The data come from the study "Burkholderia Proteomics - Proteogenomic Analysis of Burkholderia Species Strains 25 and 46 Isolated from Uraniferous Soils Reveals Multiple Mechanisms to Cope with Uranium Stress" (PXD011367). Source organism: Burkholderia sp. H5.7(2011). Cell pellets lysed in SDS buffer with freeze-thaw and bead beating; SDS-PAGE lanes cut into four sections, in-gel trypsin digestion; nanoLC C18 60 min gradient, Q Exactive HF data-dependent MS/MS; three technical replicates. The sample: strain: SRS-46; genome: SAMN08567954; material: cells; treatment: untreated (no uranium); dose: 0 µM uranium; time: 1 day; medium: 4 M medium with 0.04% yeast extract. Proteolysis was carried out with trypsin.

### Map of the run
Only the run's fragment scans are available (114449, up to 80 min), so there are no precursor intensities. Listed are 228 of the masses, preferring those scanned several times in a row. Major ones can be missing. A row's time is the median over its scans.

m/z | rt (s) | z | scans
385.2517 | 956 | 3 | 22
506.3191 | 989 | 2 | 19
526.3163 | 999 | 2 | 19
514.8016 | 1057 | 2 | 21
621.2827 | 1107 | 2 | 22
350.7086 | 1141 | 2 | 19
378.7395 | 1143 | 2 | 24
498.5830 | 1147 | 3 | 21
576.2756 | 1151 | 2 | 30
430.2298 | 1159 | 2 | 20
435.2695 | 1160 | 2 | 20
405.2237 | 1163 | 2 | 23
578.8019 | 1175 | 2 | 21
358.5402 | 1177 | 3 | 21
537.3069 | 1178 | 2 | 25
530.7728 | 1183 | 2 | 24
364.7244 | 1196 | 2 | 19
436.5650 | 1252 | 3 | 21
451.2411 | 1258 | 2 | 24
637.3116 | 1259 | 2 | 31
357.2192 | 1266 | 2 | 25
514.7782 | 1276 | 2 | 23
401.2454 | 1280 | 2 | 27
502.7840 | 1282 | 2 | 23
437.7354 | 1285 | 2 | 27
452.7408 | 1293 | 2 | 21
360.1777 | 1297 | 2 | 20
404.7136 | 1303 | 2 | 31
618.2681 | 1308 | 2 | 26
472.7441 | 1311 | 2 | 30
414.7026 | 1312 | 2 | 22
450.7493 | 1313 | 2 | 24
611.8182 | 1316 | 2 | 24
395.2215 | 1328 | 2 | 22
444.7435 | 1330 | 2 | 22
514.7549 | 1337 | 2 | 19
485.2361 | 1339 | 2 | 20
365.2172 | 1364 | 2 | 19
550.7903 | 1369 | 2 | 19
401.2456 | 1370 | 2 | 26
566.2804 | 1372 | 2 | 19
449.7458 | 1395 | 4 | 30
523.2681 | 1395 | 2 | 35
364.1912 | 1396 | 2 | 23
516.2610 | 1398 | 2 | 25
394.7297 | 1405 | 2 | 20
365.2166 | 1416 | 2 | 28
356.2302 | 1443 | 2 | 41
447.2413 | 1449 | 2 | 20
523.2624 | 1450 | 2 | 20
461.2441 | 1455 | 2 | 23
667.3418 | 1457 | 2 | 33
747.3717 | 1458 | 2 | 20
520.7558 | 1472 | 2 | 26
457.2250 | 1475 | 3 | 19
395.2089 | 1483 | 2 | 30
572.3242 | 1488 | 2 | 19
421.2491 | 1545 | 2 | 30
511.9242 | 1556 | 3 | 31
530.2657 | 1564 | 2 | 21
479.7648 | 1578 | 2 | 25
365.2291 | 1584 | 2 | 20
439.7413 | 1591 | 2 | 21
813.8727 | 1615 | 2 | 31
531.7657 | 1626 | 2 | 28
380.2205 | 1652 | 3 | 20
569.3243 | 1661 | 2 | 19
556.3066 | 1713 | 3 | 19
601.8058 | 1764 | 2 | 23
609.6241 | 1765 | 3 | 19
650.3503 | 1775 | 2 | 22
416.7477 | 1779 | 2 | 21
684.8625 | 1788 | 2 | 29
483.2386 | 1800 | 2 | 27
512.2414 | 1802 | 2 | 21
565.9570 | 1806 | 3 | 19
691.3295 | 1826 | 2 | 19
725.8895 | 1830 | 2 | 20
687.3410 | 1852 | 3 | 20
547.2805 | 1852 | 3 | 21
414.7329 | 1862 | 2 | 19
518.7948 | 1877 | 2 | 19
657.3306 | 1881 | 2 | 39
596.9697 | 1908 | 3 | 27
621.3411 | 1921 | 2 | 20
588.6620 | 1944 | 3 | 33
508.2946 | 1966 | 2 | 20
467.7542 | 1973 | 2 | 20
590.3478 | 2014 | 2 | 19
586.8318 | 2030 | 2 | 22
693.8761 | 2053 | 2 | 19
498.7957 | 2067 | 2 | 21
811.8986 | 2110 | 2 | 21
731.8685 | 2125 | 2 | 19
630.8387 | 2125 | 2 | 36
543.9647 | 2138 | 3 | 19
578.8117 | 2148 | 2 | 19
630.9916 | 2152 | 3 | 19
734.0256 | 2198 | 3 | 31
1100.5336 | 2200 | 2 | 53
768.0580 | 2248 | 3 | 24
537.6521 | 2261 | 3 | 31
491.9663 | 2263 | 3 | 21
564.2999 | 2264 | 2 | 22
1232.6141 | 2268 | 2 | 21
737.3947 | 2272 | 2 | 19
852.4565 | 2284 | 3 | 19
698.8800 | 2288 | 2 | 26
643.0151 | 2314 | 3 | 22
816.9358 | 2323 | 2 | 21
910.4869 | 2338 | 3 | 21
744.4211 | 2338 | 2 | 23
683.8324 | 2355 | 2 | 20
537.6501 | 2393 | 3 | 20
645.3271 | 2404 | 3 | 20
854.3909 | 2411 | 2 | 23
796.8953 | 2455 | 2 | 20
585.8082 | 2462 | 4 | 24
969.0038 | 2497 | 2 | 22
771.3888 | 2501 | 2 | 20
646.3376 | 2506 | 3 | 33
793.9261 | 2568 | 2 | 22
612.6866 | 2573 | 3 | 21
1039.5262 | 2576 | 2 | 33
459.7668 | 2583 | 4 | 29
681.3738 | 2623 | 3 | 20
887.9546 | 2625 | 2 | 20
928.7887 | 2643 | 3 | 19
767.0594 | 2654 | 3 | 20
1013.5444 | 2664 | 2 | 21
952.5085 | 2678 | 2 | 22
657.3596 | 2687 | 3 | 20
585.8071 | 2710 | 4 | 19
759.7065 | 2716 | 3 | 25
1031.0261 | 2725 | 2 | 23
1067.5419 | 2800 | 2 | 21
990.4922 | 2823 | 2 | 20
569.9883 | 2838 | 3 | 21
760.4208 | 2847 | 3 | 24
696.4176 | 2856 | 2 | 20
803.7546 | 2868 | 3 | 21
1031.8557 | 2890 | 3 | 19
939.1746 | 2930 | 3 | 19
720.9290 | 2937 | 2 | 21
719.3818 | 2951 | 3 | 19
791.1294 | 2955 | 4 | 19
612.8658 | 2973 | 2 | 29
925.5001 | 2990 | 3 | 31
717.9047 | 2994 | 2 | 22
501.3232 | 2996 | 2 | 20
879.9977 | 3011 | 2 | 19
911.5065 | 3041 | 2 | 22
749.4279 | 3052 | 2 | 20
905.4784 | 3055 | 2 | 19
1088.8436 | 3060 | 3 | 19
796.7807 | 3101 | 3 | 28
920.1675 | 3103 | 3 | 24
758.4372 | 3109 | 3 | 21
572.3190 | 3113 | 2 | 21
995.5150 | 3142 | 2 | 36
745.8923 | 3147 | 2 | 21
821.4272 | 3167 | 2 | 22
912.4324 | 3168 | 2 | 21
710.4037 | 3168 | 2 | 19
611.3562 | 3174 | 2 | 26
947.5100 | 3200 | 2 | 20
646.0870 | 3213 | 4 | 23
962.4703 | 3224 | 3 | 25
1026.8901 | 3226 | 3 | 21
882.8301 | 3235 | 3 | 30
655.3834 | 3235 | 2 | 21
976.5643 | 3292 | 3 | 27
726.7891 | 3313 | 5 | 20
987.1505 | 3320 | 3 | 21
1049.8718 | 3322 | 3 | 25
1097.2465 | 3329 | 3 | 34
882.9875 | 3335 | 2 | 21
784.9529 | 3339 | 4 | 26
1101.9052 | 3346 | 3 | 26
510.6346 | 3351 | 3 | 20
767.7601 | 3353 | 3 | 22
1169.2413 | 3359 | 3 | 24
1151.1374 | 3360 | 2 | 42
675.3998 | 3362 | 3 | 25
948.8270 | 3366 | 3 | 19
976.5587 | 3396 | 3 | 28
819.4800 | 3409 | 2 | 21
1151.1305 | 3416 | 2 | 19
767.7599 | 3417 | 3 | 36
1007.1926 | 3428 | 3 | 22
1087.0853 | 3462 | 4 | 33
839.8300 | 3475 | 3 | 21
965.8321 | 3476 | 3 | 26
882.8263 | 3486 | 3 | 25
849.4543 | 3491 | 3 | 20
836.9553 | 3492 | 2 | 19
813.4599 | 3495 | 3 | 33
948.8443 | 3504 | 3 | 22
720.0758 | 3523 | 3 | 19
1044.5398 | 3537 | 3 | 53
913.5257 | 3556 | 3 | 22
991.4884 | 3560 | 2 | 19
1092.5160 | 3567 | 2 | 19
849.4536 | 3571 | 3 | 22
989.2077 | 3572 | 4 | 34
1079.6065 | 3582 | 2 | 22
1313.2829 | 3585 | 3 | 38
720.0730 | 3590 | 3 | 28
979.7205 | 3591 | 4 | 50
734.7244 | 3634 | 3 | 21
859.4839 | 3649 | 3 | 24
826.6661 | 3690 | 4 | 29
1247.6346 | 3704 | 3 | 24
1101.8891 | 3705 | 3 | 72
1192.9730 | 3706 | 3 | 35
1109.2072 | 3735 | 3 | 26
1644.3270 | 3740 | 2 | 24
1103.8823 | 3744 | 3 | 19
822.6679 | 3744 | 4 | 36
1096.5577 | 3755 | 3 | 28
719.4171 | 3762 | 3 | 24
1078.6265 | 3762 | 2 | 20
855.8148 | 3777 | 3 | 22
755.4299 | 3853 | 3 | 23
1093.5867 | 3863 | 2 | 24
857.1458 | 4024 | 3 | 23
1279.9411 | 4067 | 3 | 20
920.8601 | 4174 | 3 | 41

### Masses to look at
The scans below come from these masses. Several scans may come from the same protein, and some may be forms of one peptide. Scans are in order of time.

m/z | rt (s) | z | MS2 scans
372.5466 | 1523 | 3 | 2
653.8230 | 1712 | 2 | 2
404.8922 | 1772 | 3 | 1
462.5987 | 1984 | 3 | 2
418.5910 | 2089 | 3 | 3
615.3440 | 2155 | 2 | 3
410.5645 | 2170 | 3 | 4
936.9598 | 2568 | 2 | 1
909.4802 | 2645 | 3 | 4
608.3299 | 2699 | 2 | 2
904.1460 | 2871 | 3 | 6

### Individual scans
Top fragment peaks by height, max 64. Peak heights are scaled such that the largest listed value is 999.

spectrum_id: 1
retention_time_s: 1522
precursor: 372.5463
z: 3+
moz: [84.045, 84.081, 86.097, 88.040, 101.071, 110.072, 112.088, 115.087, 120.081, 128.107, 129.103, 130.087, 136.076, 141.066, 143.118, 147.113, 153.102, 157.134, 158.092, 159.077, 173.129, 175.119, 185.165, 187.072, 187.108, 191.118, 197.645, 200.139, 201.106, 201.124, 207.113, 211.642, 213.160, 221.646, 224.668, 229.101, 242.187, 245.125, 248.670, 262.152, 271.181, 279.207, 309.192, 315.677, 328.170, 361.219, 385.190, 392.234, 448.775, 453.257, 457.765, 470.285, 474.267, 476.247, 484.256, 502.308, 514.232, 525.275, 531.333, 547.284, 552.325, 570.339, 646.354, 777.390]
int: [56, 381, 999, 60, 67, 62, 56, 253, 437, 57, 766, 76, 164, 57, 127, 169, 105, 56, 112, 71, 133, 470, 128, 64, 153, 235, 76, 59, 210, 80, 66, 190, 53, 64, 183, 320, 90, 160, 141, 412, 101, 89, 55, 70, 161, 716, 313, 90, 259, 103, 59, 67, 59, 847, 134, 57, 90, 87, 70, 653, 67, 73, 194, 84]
Putative peptide: LKPMVADVSR
Match probability: 0.98
Alternative assignments: none close
Source protein: Adenylosuccinate synthetase (purA, A0A102NDM5, Burkholderia ubonensis)
Ion assignments: y(1) at 175.12; y(2) at 262.15; y(3) at 361.22; y(4) at 476.25; y(5) at 547.28; y(6) at 646.35; y(7) at 777.39; b(2) at 242.19; b(4) at 470.29; y(1)-NH3 at 158.09; y(2)-NH3 at 245.13; b(4)-NH3 at 453.26; b(5)-NH3 at 552.33; internal AD-CO at 159.08; internal AD at 187.07; internal VS at 187.11; internal PM-CO at 201.11; internal PM at 229.10; internal PMV at 328.17; internal PMVAD at 514.23; imm. K-NH3 at 84.08; imm. L/I at 86.10; imm. D at 88.04; imm. R-NH3 at 112.09

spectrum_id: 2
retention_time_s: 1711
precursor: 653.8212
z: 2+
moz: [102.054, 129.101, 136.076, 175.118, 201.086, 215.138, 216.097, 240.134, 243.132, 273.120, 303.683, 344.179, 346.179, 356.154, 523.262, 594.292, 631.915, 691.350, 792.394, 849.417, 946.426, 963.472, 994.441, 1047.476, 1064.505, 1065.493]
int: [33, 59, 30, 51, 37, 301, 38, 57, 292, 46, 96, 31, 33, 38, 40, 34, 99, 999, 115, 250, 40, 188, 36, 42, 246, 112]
Putative peptide: LETNGTPASNFR
Match probability: 0.99
Alternative assignments: none close
Source protein: Zinc finger/thioredoxin (NCTC10661_05251, A0AAE8NIY0, Burkholderia cepacia)
Ion assignments: y(1) at 175.12; y(4) at 523.26; y(5) at 594.29; y(6) at 691.35; y(6)^2 at 346.18; y(7) at 792.39; y(8) at 849.42; y(9) at 963.47; y(10) at 1064.51; b(2) at 243.13; b(3) at 344.18; y(9)-NH3 at 946.43; y(10)-NH3 at 1047.48; a(2) at 215.14; internal TN at 216.10; internal TNG at 273.12; imm. E at 102.05

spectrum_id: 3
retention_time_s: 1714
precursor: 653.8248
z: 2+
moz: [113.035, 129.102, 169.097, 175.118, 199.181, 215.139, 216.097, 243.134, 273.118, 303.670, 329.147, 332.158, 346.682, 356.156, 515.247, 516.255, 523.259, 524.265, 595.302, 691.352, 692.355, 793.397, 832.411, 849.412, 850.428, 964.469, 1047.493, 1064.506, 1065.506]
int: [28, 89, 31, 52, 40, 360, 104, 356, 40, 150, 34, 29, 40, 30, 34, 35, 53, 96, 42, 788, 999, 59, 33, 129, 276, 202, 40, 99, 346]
The same precursor as scan 2 and at about the same time. Shared peaks include that scan's b(2), y(1), y(4), y(6), y(8) and y(10).
Putative peptide: LETNGTPASNFR
Match probability: 0.99
Alternative assignments: none close
Source protein: Zinc finger/thioredoxin (NCTC10661_05251, A0AAE8NIY0, Burkholderia cepacia)
Ion assignments: y(1) at 175.12; y(4) at 523.26; y(6) at 691.35; y(8) at 849.41; y(10) at 1064.51; b(2) at 243.13; b(5) at 515.25; y(10)-NH3 at 1047.49; a(2) at 215.14; internal PA at 169.10; internal TN at 216.10; internal TNG at 273.12

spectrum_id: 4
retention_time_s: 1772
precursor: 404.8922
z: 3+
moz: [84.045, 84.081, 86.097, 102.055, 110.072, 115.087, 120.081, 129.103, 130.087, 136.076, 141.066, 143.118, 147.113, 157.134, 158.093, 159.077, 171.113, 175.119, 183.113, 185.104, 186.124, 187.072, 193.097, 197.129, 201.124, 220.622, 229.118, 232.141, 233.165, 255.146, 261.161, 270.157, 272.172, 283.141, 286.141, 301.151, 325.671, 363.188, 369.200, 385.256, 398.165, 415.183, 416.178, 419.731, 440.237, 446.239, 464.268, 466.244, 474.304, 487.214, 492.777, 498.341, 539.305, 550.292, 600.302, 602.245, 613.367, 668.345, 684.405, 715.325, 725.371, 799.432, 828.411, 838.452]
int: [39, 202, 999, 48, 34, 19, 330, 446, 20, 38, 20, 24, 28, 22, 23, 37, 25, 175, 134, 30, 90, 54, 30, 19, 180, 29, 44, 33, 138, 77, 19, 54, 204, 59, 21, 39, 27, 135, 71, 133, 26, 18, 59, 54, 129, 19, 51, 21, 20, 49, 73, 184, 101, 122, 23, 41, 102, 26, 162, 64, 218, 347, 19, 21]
Putative peptide: IDGKDADILPR
Match probability: 0.99
Alternative assignments: none close
Source protein: Adenylosuccinate synthetase (purA, A0A102NDM5, Burkholderia ubonensis)
Ion assignments: y(1) at 175.12; y(2) at 272.17; y(3) at 385.26; y(4) at 498.34; y(5) at 613.37; y(6) at 684.41; y(7) at 799.43; y(8)^2 at 464.27; y(9)^2 at 492.78; y(10)^2 at 550.29; b(2) at 229.12; b(3) at 286.14; b(6) at 600.30; b(7) at 715.33; b(8) at 828.41; y(1)-NH3 at 158.09; y(2)-NH3 at 255.15; a(2) at 201.12; internal DA-CO at 159.08; internal GK at 186.12; internal DA at 187.07; internal DGK at 301.15; internal DADI at 415.18; internal DGKD at 416.18; imm. K-NH3 at 84.08; imm. L/I at 86.10

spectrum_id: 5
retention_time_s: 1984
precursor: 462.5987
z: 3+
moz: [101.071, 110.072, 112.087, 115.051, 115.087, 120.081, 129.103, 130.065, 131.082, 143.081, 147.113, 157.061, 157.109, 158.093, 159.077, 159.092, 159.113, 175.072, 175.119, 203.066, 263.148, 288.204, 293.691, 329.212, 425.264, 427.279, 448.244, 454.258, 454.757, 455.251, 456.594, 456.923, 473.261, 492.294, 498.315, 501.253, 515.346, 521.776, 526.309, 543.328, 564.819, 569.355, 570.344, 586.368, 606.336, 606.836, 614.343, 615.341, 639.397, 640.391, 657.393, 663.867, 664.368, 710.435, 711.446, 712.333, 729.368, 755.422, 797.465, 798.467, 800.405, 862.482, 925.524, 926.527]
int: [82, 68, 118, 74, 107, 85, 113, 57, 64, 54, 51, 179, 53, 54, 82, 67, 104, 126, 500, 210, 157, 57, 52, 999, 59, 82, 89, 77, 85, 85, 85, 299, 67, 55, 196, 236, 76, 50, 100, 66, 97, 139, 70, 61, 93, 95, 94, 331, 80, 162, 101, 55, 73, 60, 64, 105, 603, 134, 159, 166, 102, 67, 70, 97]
Putative peptide: RTGWLDAAALRR
Match probability: 0.99
Alternative assignments: none close
Source protein: Adenylosuccinate synthetase (purA, A0A102NDM5, Burkholderia ubonensis)
Ion assignments: y(1) at 175.12; y(4) at 515.35; y(5)^2 at 293.69; y(6)^2 at 329.21; y(10)^2 at 564.82; y(11)^2 at 615.34; b(3)^2 at 158.09; b(4) at 501.25; b(5) at 614.34; b(6) at 729.37; b(7) at 800.41; b(11)^2 at 606.34; y(1)-H2O at 157.11; y(3)-NH3 at 427.28; y(4)-NH3 at 498.32; y(5)-NH3 at 569.36; y(6)-NH3 at 640.39; y(7)-NH3 at 755.42; a(4) at 473.26; precursor-H2O^3 at 456.59; precursor-NH3^3 at 456.92; internal AA-CO at 115.09; internal TG-CO at 131.08; internal AA at 143.08; internal TG at 159.08; imm. R-NH3 at 112.09; imm. W at 159.09; b(11)^2 isotope at 606.84

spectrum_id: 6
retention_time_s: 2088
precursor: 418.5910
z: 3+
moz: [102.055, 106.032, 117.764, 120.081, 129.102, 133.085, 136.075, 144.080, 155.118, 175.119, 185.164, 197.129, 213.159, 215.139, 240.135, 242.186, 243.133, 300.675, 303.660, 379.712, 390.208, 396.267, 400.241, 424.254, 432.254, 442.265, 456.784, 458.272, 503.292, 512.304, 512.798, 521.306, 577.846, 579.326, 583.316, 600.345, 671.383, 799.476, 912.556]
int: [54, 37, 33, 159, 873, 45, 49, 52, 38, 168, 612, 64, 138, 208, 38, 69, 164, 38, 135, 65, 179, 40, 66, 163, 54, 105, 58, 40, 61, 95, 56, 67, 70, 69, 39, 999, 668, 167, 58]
Putative peptide: VLELKAPLTNR
Match probability: 0.99
Alternative assignments: none close
Source protein: a variant or close relative of Zinc finger/thioredoxin (NCTC10661_05251, A0AAE8NIY0, Burkholderia cepacia)
Ion assignments: y(1) at 175.12; y(3) at 390.21; y(4) at 503.29; y(5) at 600.35; y(5)^2 at 300.68; y(6) at 671.38; y(7) at 799.48; y(7)^2 at 400.24; y(8) at 912.56; y(8)^2 at 456.78; y(9)^2 at 521.31; y(10)^2 at 577.85; b(2) at 213.16; y(5)-NH3 at 583.32; y(9)-H2O^2 at 512.30; a(2) at 185.16; internal LT-H2O at 197.13; internal LT at 215.14; internal LK at 242.19; internal LE at 243.13; internal ELKA at 442.27; imm. E at 102.06

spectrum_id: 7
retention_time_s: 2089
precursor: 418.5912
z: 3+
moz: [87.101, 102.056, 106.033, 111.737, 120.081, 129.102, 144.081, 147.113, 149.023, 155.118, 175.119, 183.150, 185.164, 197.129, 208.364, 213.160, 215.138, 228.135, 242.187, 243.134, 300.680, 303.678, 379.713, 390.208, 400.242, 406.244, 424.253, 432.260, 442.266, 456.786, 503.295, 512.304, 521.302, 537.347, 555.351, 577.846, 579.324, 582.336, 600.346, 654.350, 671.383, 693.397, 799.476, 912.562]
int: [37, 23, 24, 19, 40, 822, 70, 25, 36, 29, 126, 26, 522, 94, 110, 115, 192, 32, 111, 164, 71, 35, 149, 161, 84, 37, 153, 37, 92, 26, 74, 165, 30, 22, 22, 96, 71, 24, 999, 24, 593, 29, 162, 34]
Same precursor as scan 6 and at about the same time. Recurring here: that scan's y(5)^2, y(6), y(7), y(7)^2, y(8), y(8)^2, y(9)^2 and y(10)^2.
Putative peptide: VLELKAPLTNR
Match probability: 0.99
Alternative assignments: none close
Source protein: a variant or close relative of Zinc finger/thioredoxin (NCTC10661_05251, A0AAE8NIY0, Burkholderia cepacia)
Ion assignments: y(1) at 175.12; y(3) at 390.21; y(4) at 503.30; y(5) at 600.35; y(5)^2 at 300.68; y(6) at 671.38; y(7) at 799.48; y(7)^2 at 400.24; y(8) at 912.56; y(8)^2 at 456.79; y(9)^2 at 521.30; y(10)^2 at 577.85; b(2) at 213.16; y(5)-H2O at 582.34; y(6)-NH3 at 654.35; y(9)-H2O^2 at 512.30; a(2) at 185.16; internal LT-H2O at 197.13; internal LT at 215.14; internal LK at 242.19; internal LE at 243.13; internal ELKA at 442.27; imm. E at 102.06

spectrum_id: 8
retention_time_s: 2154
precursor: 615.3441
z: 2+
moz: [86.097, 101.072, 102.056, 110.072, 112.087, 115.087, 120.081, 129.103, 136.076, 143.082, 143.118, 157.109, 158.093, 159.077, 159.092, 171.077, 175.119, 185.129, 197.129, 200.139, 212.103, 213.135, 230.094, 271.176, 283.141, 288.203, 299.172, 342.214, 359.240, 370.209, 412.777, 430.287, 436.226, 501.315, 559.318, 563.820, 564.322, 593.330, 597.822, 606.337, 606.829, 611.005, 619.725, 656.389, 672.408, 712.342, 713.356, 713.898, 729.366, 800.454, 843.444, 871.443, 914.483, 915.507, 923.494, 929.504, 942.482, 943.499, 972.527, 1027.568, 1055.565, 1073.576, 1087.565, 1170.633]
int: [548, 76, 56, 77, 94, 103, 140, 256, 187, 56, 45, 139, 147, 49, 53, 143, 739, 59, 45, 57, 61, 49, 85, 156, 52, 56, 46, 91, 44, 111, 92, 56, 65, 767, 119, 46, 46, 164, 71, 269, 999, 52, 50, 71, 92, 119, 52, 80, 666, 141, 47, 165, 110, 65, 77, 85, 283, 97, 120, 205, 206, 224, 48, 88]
Compared with scan 5, this peptide measures about 156.10 Da lighter. Shared peaks include that scan's b(6) and y(1). Moved by the same mass: scan 5's y(4) to 359.24 (y(3) here).
Putative peptide: RTGWLDAAALR
Match probability: 0.99
Alternative assignments: none close
Source protein: Adenylosuccinate synthetase (purA, A0A102NDM5, Burkholderia ubonensis)
Ion assignments: y(1) at 175.12; y(2) at 288.20; y(3) at 359.24; y(5) at 501.32; y(8) at 915.51; y(9) at 972.53; y(10) at 1073.58; b(6) at 729.37; b(8) at 871.44; b(8)^2 at 436.23; b(9) at 942.48; b(10) at 1055.57; y(1)-H2O at 157.11; y(1)-NH3 at 158.09; y(2)-NH3 at 271.18; y(3)-NH3 at 342.21; b(6)-NH3 at 712.34; a(8) at 843.44; a(9) at 914.48; a(10) at 1027.57; precursor-H2O^2 at 606.34; precursor-NH3^2 at 606.83; internal AA-CO at 115.09; internal AA at 143.08; internal TG at 159.08; internal AL at 185.13; imm. L/I at 86.10; imm. R-NH3 at 112.09; imm. W at 159.09

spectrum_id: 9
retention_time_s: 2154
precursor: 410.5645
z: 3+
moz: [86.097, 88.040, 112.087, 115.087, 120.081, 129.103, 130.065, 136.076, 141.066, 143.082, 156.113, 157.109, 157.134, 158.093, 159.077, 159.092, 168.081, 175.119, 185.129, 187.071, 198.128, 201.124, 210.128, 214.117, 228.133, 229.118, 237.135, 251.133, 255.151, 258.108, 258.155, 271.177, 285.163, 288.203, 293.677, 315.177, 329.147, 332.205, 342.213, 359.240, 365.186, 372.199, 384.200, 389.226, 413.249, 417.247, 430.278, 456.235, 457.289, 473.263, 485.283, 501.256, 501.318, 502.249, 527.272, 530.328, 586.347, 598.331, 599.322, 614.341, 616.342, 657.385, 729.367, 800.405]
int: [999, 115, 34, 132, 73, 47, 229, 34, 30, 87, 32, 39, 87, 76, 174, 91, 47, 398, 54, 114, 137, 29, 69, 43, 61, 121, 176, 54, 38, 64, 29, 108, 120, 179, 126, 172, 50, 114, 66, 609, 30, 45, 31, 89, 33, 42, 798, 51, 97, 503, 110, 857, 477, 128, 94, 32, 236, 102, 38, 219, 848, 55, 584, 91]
The same neutral mass as scan 8, at another charge and at about the same time. The peaks in common include scan 8's b(6), y(1), y(2), y(3) and y(5).
Putative peptide: RTGWLDAAALR
Match probability: 0.99
Alternative assignments: none close
Source protein: Adenylosuccinate synthetase (purA, A0A102NDM5, Burkholderia ubonensis)
Ion assignments: y(1) at 175.12; y(2) at 288.20; y(3) at 359.24; y(4) at 430.28; y(5) at 501.32; y(6) at 616.34; b(2) at 258.16; b(3) at 315.18; b(3)^2 at 158.09; b(4) at 501.26; b(4)^2 at 251.13; b(5) at 614.34; b(6) at 729.37; b(6)^2 at 365.19; b(7) at 800.41; y(1)-H2O at 157.11; y(2)-NH3 at 271.18; y(3)-NH3 at 342.21; y(4)-NH3 at 413.25; y(6)-H2O at 598.33; a(4) at 473.26; a(5) at 586.35; internal AA-CO at 115.09; internal TG-H2O at 141.07; internal AA at 143.08; internal AL-CO at 157.13; internal TG at 159.08; internal AL at 185.13; internal DA at 187.07; internal LD-CO at 201.12; internal AAA at 214.12; internal LD at 229.12; internal DAA at 258.11; internal DAAA at 329.15; imm. L/I at 86.10; imm. D at 88.04; imm. R-NH3 at 112.09; imm. W at 159.09

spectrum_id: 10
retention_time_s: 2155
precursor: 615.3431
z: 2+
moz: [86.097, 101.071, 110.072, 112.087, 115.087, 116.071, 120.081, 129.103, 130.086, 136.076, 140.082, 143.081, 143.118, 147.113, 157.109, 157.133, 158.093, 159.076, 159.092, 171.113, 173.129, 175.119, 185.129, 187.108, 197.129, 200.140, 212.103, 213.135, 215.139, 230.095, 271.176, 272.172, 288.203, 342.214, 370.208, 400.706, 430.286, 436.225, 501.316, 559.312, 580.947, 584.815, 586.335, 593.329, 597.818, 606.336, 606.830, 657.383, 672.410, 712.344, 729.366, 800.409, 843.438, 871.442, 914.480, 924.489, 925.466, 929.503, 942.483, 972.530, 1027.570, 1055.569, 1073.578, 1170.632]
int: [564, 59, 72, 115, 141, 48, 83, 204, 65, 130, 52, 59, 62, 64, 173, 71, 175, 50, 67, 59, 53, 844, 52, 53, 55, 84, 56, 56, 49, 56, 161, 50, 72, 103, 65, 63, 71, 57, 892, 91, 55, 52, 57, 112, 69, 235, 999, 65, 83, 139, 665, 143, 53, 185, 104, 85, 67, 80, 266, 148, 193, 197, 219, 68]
Same neutral mass as scan 9, in a different charge state and at about the same time. Recurring here: scan 9's b(6), b(7), y(1), y(2) and y(5).
Putative peptide: RTGWLDAAALR
Match probability: 0.98
Alternative assignments: none close
Source protein: Adenylosuccinate synthetase (purA, A0A102NDM5, Burkholderia ubonensis)
Ion assignments: y(1) at 175.12; y(2) at 288.20; y(5) at 501.32; y(9) at 972.53; y(10) at 1073.58; b(6) at 729.37; b(7) at 800.41; b(7)^2 at 400.71; b(8) at 871.44; b(8)^2 at 436.23; b(9) at 942.48; b(10) at 1055.57; y(1)-H2O at 157.11; y(1)-NH3 at 158.09; y(2)-NH3 at 271.18; y(3)-NH3 at 342.21; b(6)-NH3 at 712.34; b(9)-NH3 at 925.47; a(9) at 914.48; a(10) at 1027.57; precursor-H2O^2 at 606.34; precursor-NH3^2 at 606.83; internal AA-CO at 115.09; internal AA at 143.08; internal AL-CO at 157.13; internal TG at 159.08; internal AL at 185.13; imm. L/I at 86.10; imm. R-NH3 at 112.09; imm. W at 159.09

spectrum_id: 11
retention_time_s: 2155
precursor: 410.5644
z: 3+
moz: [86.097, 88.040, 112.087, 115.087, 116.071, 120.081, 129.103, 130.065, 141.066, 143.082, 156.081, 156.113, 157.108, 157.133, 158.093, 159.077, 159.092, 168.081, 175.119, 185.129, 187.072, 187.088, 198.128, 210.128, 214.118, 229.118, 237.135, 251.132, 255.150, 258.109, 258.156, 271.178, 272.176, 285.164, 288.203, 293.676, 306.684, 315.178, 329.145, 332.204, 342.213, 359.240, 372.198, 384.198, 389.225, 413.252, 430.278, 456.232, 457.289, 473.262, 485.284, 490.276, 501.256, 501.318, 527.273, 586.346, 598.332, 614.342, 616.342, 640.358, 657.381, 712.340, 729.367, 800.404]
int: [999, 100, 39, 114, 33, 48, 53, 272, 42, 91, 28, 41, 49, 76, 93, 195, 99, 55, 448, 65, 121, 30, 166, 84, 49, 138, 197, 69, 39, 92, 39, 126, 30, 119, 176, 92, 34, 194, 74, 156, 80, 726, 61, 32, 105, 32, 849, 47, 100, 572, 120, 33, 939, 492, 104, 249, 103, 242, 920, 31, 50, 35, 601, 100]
The same neutral mass as scan 10, at another charge and at about the same time. Shared peaks include that scan's b(6), b(7), y(1), y(2) and y(5).
Putative peptide: RTGWLDAAALR
Match probability: 0.99
Alternative assignments: none close
Source protein: Adenylosuccinate synthetase (purA, A0A102NDM5, Burkholderia ubonensis)
Ion assignments: y(1) at 175.12; y(2) at 288.20; y(3) at 359.24; y(4) at 430.28; y(5) at 501.32; y(6) at 616.34; b(2) at 258.16; b(3) at 315.18; b(3)^2 at 158.09; b(4) at 501.26; b(4)^2 at 251.13; b(5) at 614.34; b(6) at 729.37; b(7) at 800.40; y(1)-H2O at 157.11; y(2)-NH3 at 271.18; y(3)-NH3 at 342.21; y(4)-NH3 at 413.25; y(6)-H2O at 598.33; b(6)-NH3 at 712.34; a(4) at 473.26; a(5) at 586.35; internal AA-CO at 115.09; internal TG-H2O at 141.07; internal AA at 143.08; internal AL-CO at 157.13; internal TG at 159.08; internal AL at 185.13; internal DA at 187.07; internal AAA at 214.12; internal LD at 229.12; internal DAA at 258.11; internal DAAA at 329.15; imm. L/I at 86.10; imm. D at 88.04; imm. R-NH3 at 112.09; imm. W at 159.09

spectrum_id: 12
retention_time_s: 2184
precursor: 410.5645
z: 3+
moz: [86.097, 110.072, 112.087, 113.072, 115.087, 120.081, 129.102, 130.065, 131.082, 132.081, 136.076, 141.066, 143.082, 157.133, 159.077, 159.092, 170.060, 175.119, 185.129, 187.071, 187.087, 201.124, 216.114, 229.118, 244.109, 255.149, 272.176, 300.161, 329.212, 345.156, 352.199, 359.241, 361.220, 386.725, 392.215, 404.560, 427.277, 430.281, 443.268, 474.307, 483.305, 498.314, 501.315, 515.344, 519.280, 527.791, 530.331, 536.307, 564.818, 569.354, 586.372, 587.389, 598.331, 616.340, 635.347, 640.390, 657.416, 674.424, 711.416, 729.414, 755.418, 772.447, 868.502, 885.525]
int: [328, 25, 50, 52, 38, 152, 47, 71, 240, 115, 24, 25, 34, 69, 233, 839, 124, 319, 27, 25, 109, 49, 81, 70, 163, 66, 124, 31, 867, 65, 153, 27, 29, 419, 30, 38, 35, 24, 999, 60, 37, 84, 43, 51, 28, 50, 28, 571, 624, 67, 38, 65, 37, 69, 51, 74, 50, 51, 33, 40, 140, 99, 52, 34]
Against scan 5, this peptide measures about 156.10 Da lighter. Shared peaks include that scan's y(1), y(4), y(6)^2 and y(10)^2. Shifted by that mass: scan 5's b(4) to 345.16 (b(3) here).
Putative peptide: TGWLDAAALRR
Match probability: 0.99
Alternative assignments: none close
Source protein: Adenylosuccinate synthetase (purA, A0A102NDM5, Burkholderia ubonensis)
Ion assignments: y(1) at 175.12; y(4) at 515.34; y(6) at 657.42; y(6)^2 at 329.21; y(7) at 772.45; y(7)^2 at 386.73; y(8) at 885.53; y(8)^2 at 443.27; y(9)^2 at 536.31; y(10)^2 at 564.82; b(2) at 159.08; b(3) at 345.16; y(3)-NH3 at 427.28; y(4)-NH3 at 498.31; y(5)-NH3 at 569.35; y(6)-NH3 at 640.39; y(7)-NH3 at 755.42; y(8)-NH3 at 868.50; y(9)-NH3^2 at 527.79; b(2)-H2O at 141.07; b(10)-H2O^2 at 519.28; a(2) at 131.08; precursor-H2O^3 at 404.56; internal AA-CO at 115.09; internal AA at 143.08; internal AL-CO at 157.13; internal AL at 185.13; internal DA at 187.07; internal LD-CO at 201.12; internal GW-CO at 216.11; internal LD at 229.12; internal GW at 244.11; imm. L/I at 86.10; imm. R-NH3 at 112.09; imm. W at 159.09

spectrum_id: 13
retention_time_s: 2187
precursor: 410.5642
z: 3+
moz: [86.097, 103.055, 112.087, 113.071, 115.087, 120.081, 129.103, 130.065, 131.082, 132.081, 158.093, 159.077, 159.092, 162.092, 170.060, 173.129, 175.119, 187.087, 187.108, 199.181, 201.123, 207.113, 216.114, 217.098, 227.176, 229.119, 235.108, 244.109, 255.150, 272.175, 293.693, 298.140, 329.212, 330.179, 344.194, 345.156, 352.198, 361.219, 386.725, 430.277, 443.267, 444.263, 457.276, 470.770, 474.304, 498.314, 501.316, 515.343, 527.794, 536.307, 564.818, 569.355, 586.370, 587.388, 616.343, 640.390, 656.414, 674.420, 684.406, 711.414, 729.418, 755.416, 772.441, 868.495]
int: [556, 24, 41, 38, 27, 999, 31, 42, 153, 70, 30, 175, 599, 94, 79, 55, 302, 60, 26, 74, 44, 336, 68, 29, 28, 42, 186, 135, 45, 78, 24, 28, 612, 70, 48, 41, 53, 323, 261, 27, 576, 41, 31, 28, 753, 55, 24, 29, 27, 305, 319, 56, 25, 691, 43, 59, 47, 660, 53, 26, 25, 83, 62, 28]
The same precursor as scan 12 and at about the same time. The peaks in common include that scan's y(1), y(4), y(6)^2, y(7), y(7)^2, y(8)^2, y(9)^2 and y(10)^2.
Putative peptide: TGWLDAAALRR
Match probability: 0.99
Alternative assignments: none close
Source protein: Adenylosuccinate synthetase (purA, A0A102NDM5, Burkholderia ubonensis)
Ion assignments: y(1) at 175.12; y(4) at 515.34; y(5)^2 at 293.69; y(6)^2 at 329.21; y(7) at 772.44; y(7)^2 at 386.73; y(8)^2 at 443.27; y(9)^2 at 536.31; y(10)^2 at 564.82; b(2) at 159.08; b(3) at 345.16; y(1)-NH3 at 158.09; y(4)-NH3 at 498.31; y(5)-NH3 at 569.36; y(6)-NH3 at 640.39; y(7)-NH3 at 755.42; y(8)-NH3 at 868.50; y(9)-NH3^2 at 527.79; a(2) at 131.08; internal LD-CO at 201.12; internal GW-CO at 216.11; internal LD at 229.12; internal GW at 244.11; imm. L/I at 86.10; imm. R-NH3 at 112.09; imm. W at 159.09

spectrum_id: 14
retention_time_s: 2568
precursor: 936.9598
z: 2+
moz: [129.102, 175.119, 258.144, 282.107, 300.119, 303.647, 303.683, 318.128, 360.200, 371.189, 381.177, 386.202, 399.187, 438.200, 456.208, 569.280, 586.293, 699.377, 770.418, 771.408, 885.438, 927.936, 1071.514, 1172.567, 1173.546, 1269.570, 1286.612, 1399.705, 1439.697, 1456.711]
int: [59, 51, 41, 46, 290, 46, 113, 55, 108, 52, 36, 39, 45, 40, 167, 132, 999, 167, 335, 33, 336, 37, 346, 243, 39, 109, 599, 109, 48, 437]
Putative peptide: ESTVGINTWDALPENAR
Match probability: 0.99
Alternative assignments: none close
Source protein: Adenylosuccinate synthetase (purA, A0A102NDM5, Burkholderia ubonensis)
Ion assignments: y(1) at 175.12; y(3) at 360.20; y(5) at 586.29; y(6) at 699.38; y(7) at 770.42; y(8) at 885.44; y(9) at 1071.51; y(10) at 1172.57; y(11) at 1286.61; y(12) at 1399.71; y(13) at 1456.71; b(3) at 318.13; y(11)-NH3 at 1269.57; y(13)-NH3 at 1439.70; b(3)-H2O at 300.12; b(4)-H2O at 399.19; b(5)-H2O at 456.21; precursor-H2O^2 at 927.94; internal TVG at 258.14; internal GINT at 386.20

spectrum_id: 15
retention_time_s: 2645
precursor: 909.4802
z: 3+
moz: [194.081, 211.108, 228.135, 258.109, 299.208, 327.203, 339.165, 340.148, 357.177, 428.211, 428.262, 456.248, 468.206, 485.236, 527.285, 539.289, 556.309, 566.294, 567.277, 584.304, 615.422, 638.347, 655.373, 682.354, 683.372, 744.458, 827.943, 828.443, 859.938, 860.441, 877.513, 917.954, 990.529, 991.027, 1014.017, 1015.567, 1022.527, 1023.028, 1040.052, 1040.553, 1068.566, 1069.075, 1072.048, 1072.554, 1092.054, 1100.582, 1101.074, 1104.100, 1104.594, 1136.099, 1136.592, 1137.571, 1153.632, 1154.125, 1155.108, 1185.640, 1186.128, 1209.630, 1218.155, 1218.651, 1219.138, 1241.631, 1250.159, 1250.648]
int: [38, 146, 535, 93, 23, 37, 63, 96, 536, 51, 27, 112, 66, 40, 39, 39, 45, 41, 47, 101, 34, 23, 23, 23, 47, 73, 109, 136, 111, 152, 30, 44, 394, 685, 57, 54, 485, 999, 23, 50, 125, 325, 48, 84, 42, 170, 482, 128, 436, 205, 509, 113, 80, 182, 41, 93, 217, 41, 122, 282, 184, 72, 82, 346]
Putative peptide: VQEVAGVPIDM(ox)VSTGPDRDETILLR
Match probability: 0.90
Alternative assignments: none close
Source protein: Adenylosuccinate synthetase (purA, A0A102NDM5, Burkholderia ubonensis)
Ion assignments: y(5) at 615.42; y(6) at 744.46; y(15)^2 at 859.94; y(18)^2 at 1022.53; y(19)^2 at 1072.05; y(20)^2 at 1100.58; y(21)^2 at 1136.10; y(22)^2 at 1185.64; y(23)^2 at 1250.16; b(2) at 228.14; b(3) at 357.18; b(4) at 456.25; b(5) at 527.29; b(6) at 584.30; b(7) at 683.37; y(5)-H2O^2 at 299.21; y(15)-CH4SO^2 at 827.94; y(18)-NH3^2 at 1014.02; y(20)-CH4SO^2 at 1068.57; y(20)-NH3^2 at 1092.05; y(22)-CH4SO^2 at 1153.63; y(23)-CH4SO^2 at 1218.16; y(23)-NH3^2 at 1241.63; b(2)-NH3 at 211.11; b(3)-H2O at 339.17; b(3)-NH3 at 340.15; b(6)-H2O at 566.29; b(6)-NH3 at 567.28; b(10)-H2O at 990.53; b(11)-H2O at 1137.57; a(6) at 556.31; internal VAGV at 327.20; y(15)-CH4SO^2 isotope at 828.44; y(15)^2 isotope at 860.44; y(18)^2 isotope at 1023.03; y(19)^2 isotope at 1072.55; y(21)^2 isotope at 1136.59; y(22)-CH4SO^2 isotope at 1154.13; y(23)-CH4SO^2 isotope at 1218.65

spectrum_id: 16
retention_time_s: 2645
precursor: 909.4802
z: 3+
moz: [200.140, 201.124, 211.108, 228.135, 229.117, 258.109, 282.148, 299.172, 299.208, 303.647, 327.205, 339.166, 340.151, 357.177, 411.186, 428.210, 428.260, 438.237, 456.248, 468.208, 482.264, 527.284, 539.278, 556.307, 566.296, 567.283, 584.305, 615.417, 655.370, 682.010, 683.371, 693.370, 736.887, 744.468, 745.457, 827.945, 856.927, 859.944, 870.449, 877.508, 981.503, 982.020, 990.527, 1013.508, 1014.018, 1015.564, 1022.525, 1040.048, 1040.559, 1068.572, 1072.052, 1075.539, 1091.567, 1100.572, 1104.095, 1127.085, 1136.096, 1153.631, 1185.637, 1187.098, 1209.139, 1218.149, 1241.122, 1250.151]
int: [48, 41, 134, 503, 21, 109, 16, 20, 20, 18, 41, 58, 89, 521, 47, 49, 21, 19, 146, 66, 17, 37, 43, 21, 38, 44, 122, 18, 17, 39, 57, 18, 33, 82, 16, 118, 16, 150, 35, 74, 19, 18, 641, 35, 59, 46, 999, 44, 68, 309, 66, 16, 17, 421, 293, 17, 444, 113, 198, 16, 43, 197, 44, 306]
The same precursor as scan 15 and at about the same time. Recurring here: scan 15's y(6), y(15)^2, y(18)^2, y(19)^2, y(20)^2, y(21)^2, y(22)^2 and y(23)^2.
Putative peptide: VQEVAGVPIDM(ox)VSTGPDRDETILLR
Match probability: 0.90
Alternative assignments: none close
Source protein: Adenylosuccinate synthetase (purA, A0A102NDM5, Burkholderia ubonensis)
Ion assignments: y(5) at 615.42; y(6) at 744.47; y(12)^2 at 693.37; y(13)^2 at 736.89; y(15)^2 at 859.94; y(18)^2 at 1022.53; y(19)^2 at 1072.05; y(20)^2 at 1100.57; y(21)^2 at 1136.10; y(22)^2 at 1185.64; y(23)^2 at 1250.15; b(2) at 228.14; b(3) at 357.18; b(4) at 456.25; b(5) at 527.28; b(6) at 584.31; b(7) at 683.37; y(5)-H2O^2 at 299.21; y(15)-CH4SO^2 at 827.95; y(18)-H2O^2 at 1013.51; y(18)-NH3^2 at 1014.02; y(20)-CH4SO^2 at 1068.57; y(20)-H2O^2 at 1091.57; y(21)-CH4SO^2 at 1104.10; y(21)-H2O^2 at 1127.09; y(22)-CH4SO^2 at 1153.63; y(23)-CH4SO^2 at 1218.15; y(23)-H2O^2 at 1241.12; b(2)-NH3 at 211.11; b(3)-H2O at 339.17; b(3)-NH3 at 340.15; b(4)-H2O at 438.24; b(6)-H2O at 566.30; b(6)-NH3 at 567.28; b(10)-H2O at 990.53; a(2) at 200.14; a(6) at 556.31; internal EV-CO at 201.12; internal EV at 229.12; internal QE at 258.11; internal VAGV at 327.21

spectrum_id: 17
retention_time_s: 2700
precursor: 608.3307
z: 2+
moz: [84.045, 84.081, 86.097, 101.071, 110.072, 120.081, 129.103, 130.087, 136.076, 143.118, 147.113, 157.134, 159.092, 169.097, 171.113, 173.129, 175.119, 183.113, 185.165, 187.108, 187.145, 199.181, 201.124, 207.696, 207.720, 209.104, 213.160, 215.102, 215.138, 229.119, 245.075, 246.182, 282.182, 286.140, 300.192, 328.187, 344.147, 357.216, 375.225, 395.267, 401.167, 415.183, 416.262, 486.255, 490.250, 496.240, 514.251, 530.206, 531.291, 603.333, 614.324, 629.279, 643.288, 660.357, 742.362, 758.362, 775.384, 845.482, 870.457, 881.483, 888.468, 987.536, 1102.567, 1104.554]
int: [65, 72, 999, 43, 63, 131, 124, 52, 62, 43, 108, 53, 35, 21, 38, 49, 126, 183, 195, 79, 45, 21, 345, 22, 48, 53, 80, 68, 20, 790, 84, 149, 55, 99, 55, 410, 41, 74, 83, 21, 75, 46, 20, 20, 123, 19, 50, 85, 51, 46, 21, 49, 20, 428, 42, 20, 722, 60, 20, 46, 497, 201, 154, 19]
Putative peptide: LDVLDGLDEVK
Match probability: 0.99
Alternative assignments: none close
Source protein: Adenylosuccinate synthetase (purA, A0A102NDM5, Burkholderia ubonensis)
Ion assignments: y(1) at 147.11; y(2) at 246.18; y(3) at 375.23; y(4) at 490.25; y(5) at 603.33; y(6) at 660.36; y(7) at 775.38; y(8) at 888.47; y(9) at 987.54; y(10) at 1102.57; b(2) at 229.12; b(3) at 328.19; y(1)-H2O at 129.10; y(1)-NH3 at 130.09; y(3)-H2O at 357.22; y(7)-NH3 at 758.36; y(8)-H2O at 870.46; a(2) at 201.12; a(3) at 300.19; internal GL-CO at 143.12; internal GL at 171.11; internal VL-CO at 185.17; internal DV-CO at 187.11; internal VL at 213.16; internal DV at 215.10; internal DE at 245.08; internal LDG at 286.14; internal DEV at 344.15; internal DGLD at 401.17; internal GLDE at 415.18; imm. E-H2O at 84.05; imm. K-NH3 at 84.08; imm. L/I at 86.10

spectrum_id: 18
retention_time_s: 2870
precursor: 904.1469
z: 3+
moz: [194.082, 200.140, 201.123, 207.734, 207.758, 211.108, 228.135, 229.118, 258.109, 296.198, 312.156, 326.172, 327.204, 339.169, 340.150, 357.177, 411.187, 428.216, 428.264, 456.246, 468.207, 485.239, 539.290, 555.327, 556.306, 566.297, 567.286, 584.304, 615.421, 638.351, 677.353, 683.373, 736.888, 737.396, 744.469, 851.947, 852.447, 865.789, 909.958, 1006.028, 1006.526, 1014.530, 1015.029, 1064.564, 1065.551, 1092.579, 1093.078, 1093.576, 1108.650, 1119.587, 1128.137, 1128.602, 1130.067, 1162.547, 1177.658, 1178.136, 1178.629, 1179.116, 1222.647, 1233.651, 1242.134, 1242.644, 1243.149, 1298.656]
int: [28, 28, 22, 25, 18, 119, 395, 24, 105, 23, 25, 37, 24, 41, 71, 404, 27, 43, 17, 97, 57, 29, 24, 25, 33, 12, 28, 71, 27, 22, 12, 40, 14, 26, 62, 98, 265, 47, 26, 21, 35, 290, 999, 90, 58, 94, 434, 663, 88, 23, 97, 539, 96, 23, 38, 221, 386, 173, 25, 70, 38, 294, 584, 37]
Compared with scan 15, the neutral mass is about 16.00 Da lighter. Recurring here: that scan's b(2), b(3), b(4), b(6), b(7), y(5) and y(6). Moved by the same mass, divided by the ion's charge: scan 15's y(15)^2 to 851.95, y(18)^2 to 1014.53, y(20)^2 to 1092.58, y(23)^2 to 1242.13.
Putative peptide: VQEVAGVPIDMVSTGPDRDETILLR
Match probability: 0.90
Alternative assignments: none close
Source protein: Adenylosuccinate synthetase (purA, A0A102NDM5, Burkholderia ubonensis)
Ion assignments: y(5) at 615.42; y(6) at 744.47; y(13)^2 at 736.89; y(15)^2 at 851.95; y(18)^2 at 1014.53; y(20)^2 at 1092.58; y(23)^2 at 1242.13; b(2) at 228.14; b(3) at 357.18; b(4) at 456.25; b(6) at 584.30; b(7) at 683.37; y(21)-NH3^2 at 1119.59; b(2)-NH3 at 211.11; b(3)-H2O at 339.17; b(3)-NH3 at 340.15; b(6)-H2O at 566.30; b(6)-NH3 at 567.29; a(2) at 200.14; a(6) at 556.31; internal PID at 326.17; internal VAGV at 327.20; internal QEVA at 428.22

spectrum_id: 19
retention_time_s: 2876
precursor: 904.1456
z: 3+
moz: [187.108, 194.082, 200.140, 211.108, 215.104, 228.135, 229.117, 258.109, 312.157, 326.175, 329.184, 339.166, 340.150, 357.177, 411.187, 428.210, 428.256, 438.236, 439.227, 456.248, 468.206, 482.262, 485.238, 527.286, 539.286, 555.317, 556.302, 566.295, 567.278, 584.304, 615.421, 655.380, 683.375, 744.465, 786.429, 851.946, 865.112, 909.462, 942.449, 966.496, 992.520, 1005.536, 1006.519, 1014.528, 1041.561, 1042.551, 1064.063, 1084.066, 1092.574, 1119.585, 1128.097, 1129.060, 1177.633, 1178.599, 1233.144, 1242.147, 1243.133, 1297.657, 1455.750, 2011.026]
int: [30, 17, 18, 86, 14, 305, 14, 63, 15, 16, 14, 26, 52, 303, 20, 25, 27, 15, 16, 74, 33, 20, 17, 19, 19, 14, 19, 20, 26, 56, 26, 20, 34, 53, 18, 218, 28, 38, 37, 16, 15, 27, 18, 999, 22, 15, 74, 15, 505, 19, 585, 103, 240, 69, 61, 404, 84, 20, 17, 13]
Same precursor as scan 18 and at about the same time. Shared peaks include that scan's b(6), b(7), y(5), y(6), y(15)^2, y(18)^2, y(20)^2 and y(23)^2.
Putative peptide: VQEVAGVPIDMVSTGPDRDETILLR
Match probability: 0.90
Alternative assignments: none close
Source protein: Adenylosuccinate synthetase (purA, A0A102NDM5, Burkholderia ubonensis)
Ion assignments: y(5) at 615.42; y(6) at 744.47; y(14)^2 at 786.43; y(15)^2 at 851.95; y(16)^2 at 909.46; y(18)^2 at 1014.53; y(19)^2 at 1064.06; y(20)^2 at 1092.57; y(21)^2 at 1128.10; y(22)^2 at 1177.63; y(23)^2 at 1242.15; b(2) at 228.14; b(3) at 357.18; b(4) at 456.25; b(5) at 527.29; b(6) at 584.30; b(7) at 683.38; y(13)-NH3 at 1455.75; y(18)-NH3 at 2011.03; y(18)-H2O^2 at 1005.54; y(20)-NH3^2 at 1084.07; y(21)-NH3^2 at 1119.59; y(23)-H2O^2 at 1233.14; y(24)-NH3^2 at 1297.66; b(2)-NH3 at 211.11; b(3)-H2O at 339.17; b(3)-NH3 at 340.15; b(4)-H2O at 438.24; b(4)-NH3 at 439.23; b(6)-H2O at 566.30; b(6)-NH3 at 567.28; a(2) at 200.14; a(3) at 329.18; a(7) at 655.38; internal VS at 187.11; internal EV at 229.12; internal QE at 258.11; internal PID at 326.18

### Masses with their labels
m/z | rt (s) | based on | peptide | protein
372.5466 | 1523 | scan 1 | LKPMVADVSR | purA
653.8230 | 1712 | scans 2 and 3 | LETNGTPASNFR | Zinc finger/thioredoxin (A0AAE8NIY0)
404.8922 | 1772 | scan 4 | IDGKDADILPR | purA
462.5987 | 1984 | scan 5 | RTGWLDAAALRR | purA
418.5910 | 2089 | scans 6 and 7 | VLELKAPLTNR | a variant or close relative of Zinc finger/thioredoxin (A0AAE8NIY0)
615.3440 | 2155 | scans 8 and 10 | RTGWLDAAALR | purA
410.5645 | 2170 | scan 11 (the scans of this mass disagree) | RTGWLDAAALR | purA
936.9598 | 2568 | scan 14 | ESTVGINTWDALPENAR | purA
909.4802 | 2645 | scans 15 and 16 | VQEVAGVPIDM(ox)VSTGPDRDETILLR | purA
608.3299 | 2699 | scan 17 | LDVLDGLDEVK | purA
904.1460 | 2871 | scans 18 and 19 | VQEVAGVPIDMVSTGPDRDETILLR | purA

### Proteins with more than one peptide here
- Scans 1, 4, 5, 8, 9, 10, 11, 12, 13, 14, 15, 16, 17, 18 and 19: 8 peptides of Adenylosuccinate synthetase (purA, A0A102NDM5, Burkholderia ubonensis). These scans cover residues 207-216, 324-335, 350-360, 367-377, 397-413 and 419-443 of its 448 residues.
- Scans 2, 3, 6 and 7: 2 peptides of Zinc finger/thioredoxin (NCTC10661_05251, A0AAE8NIY0, Burkholderia cepacia) or of its close relatives.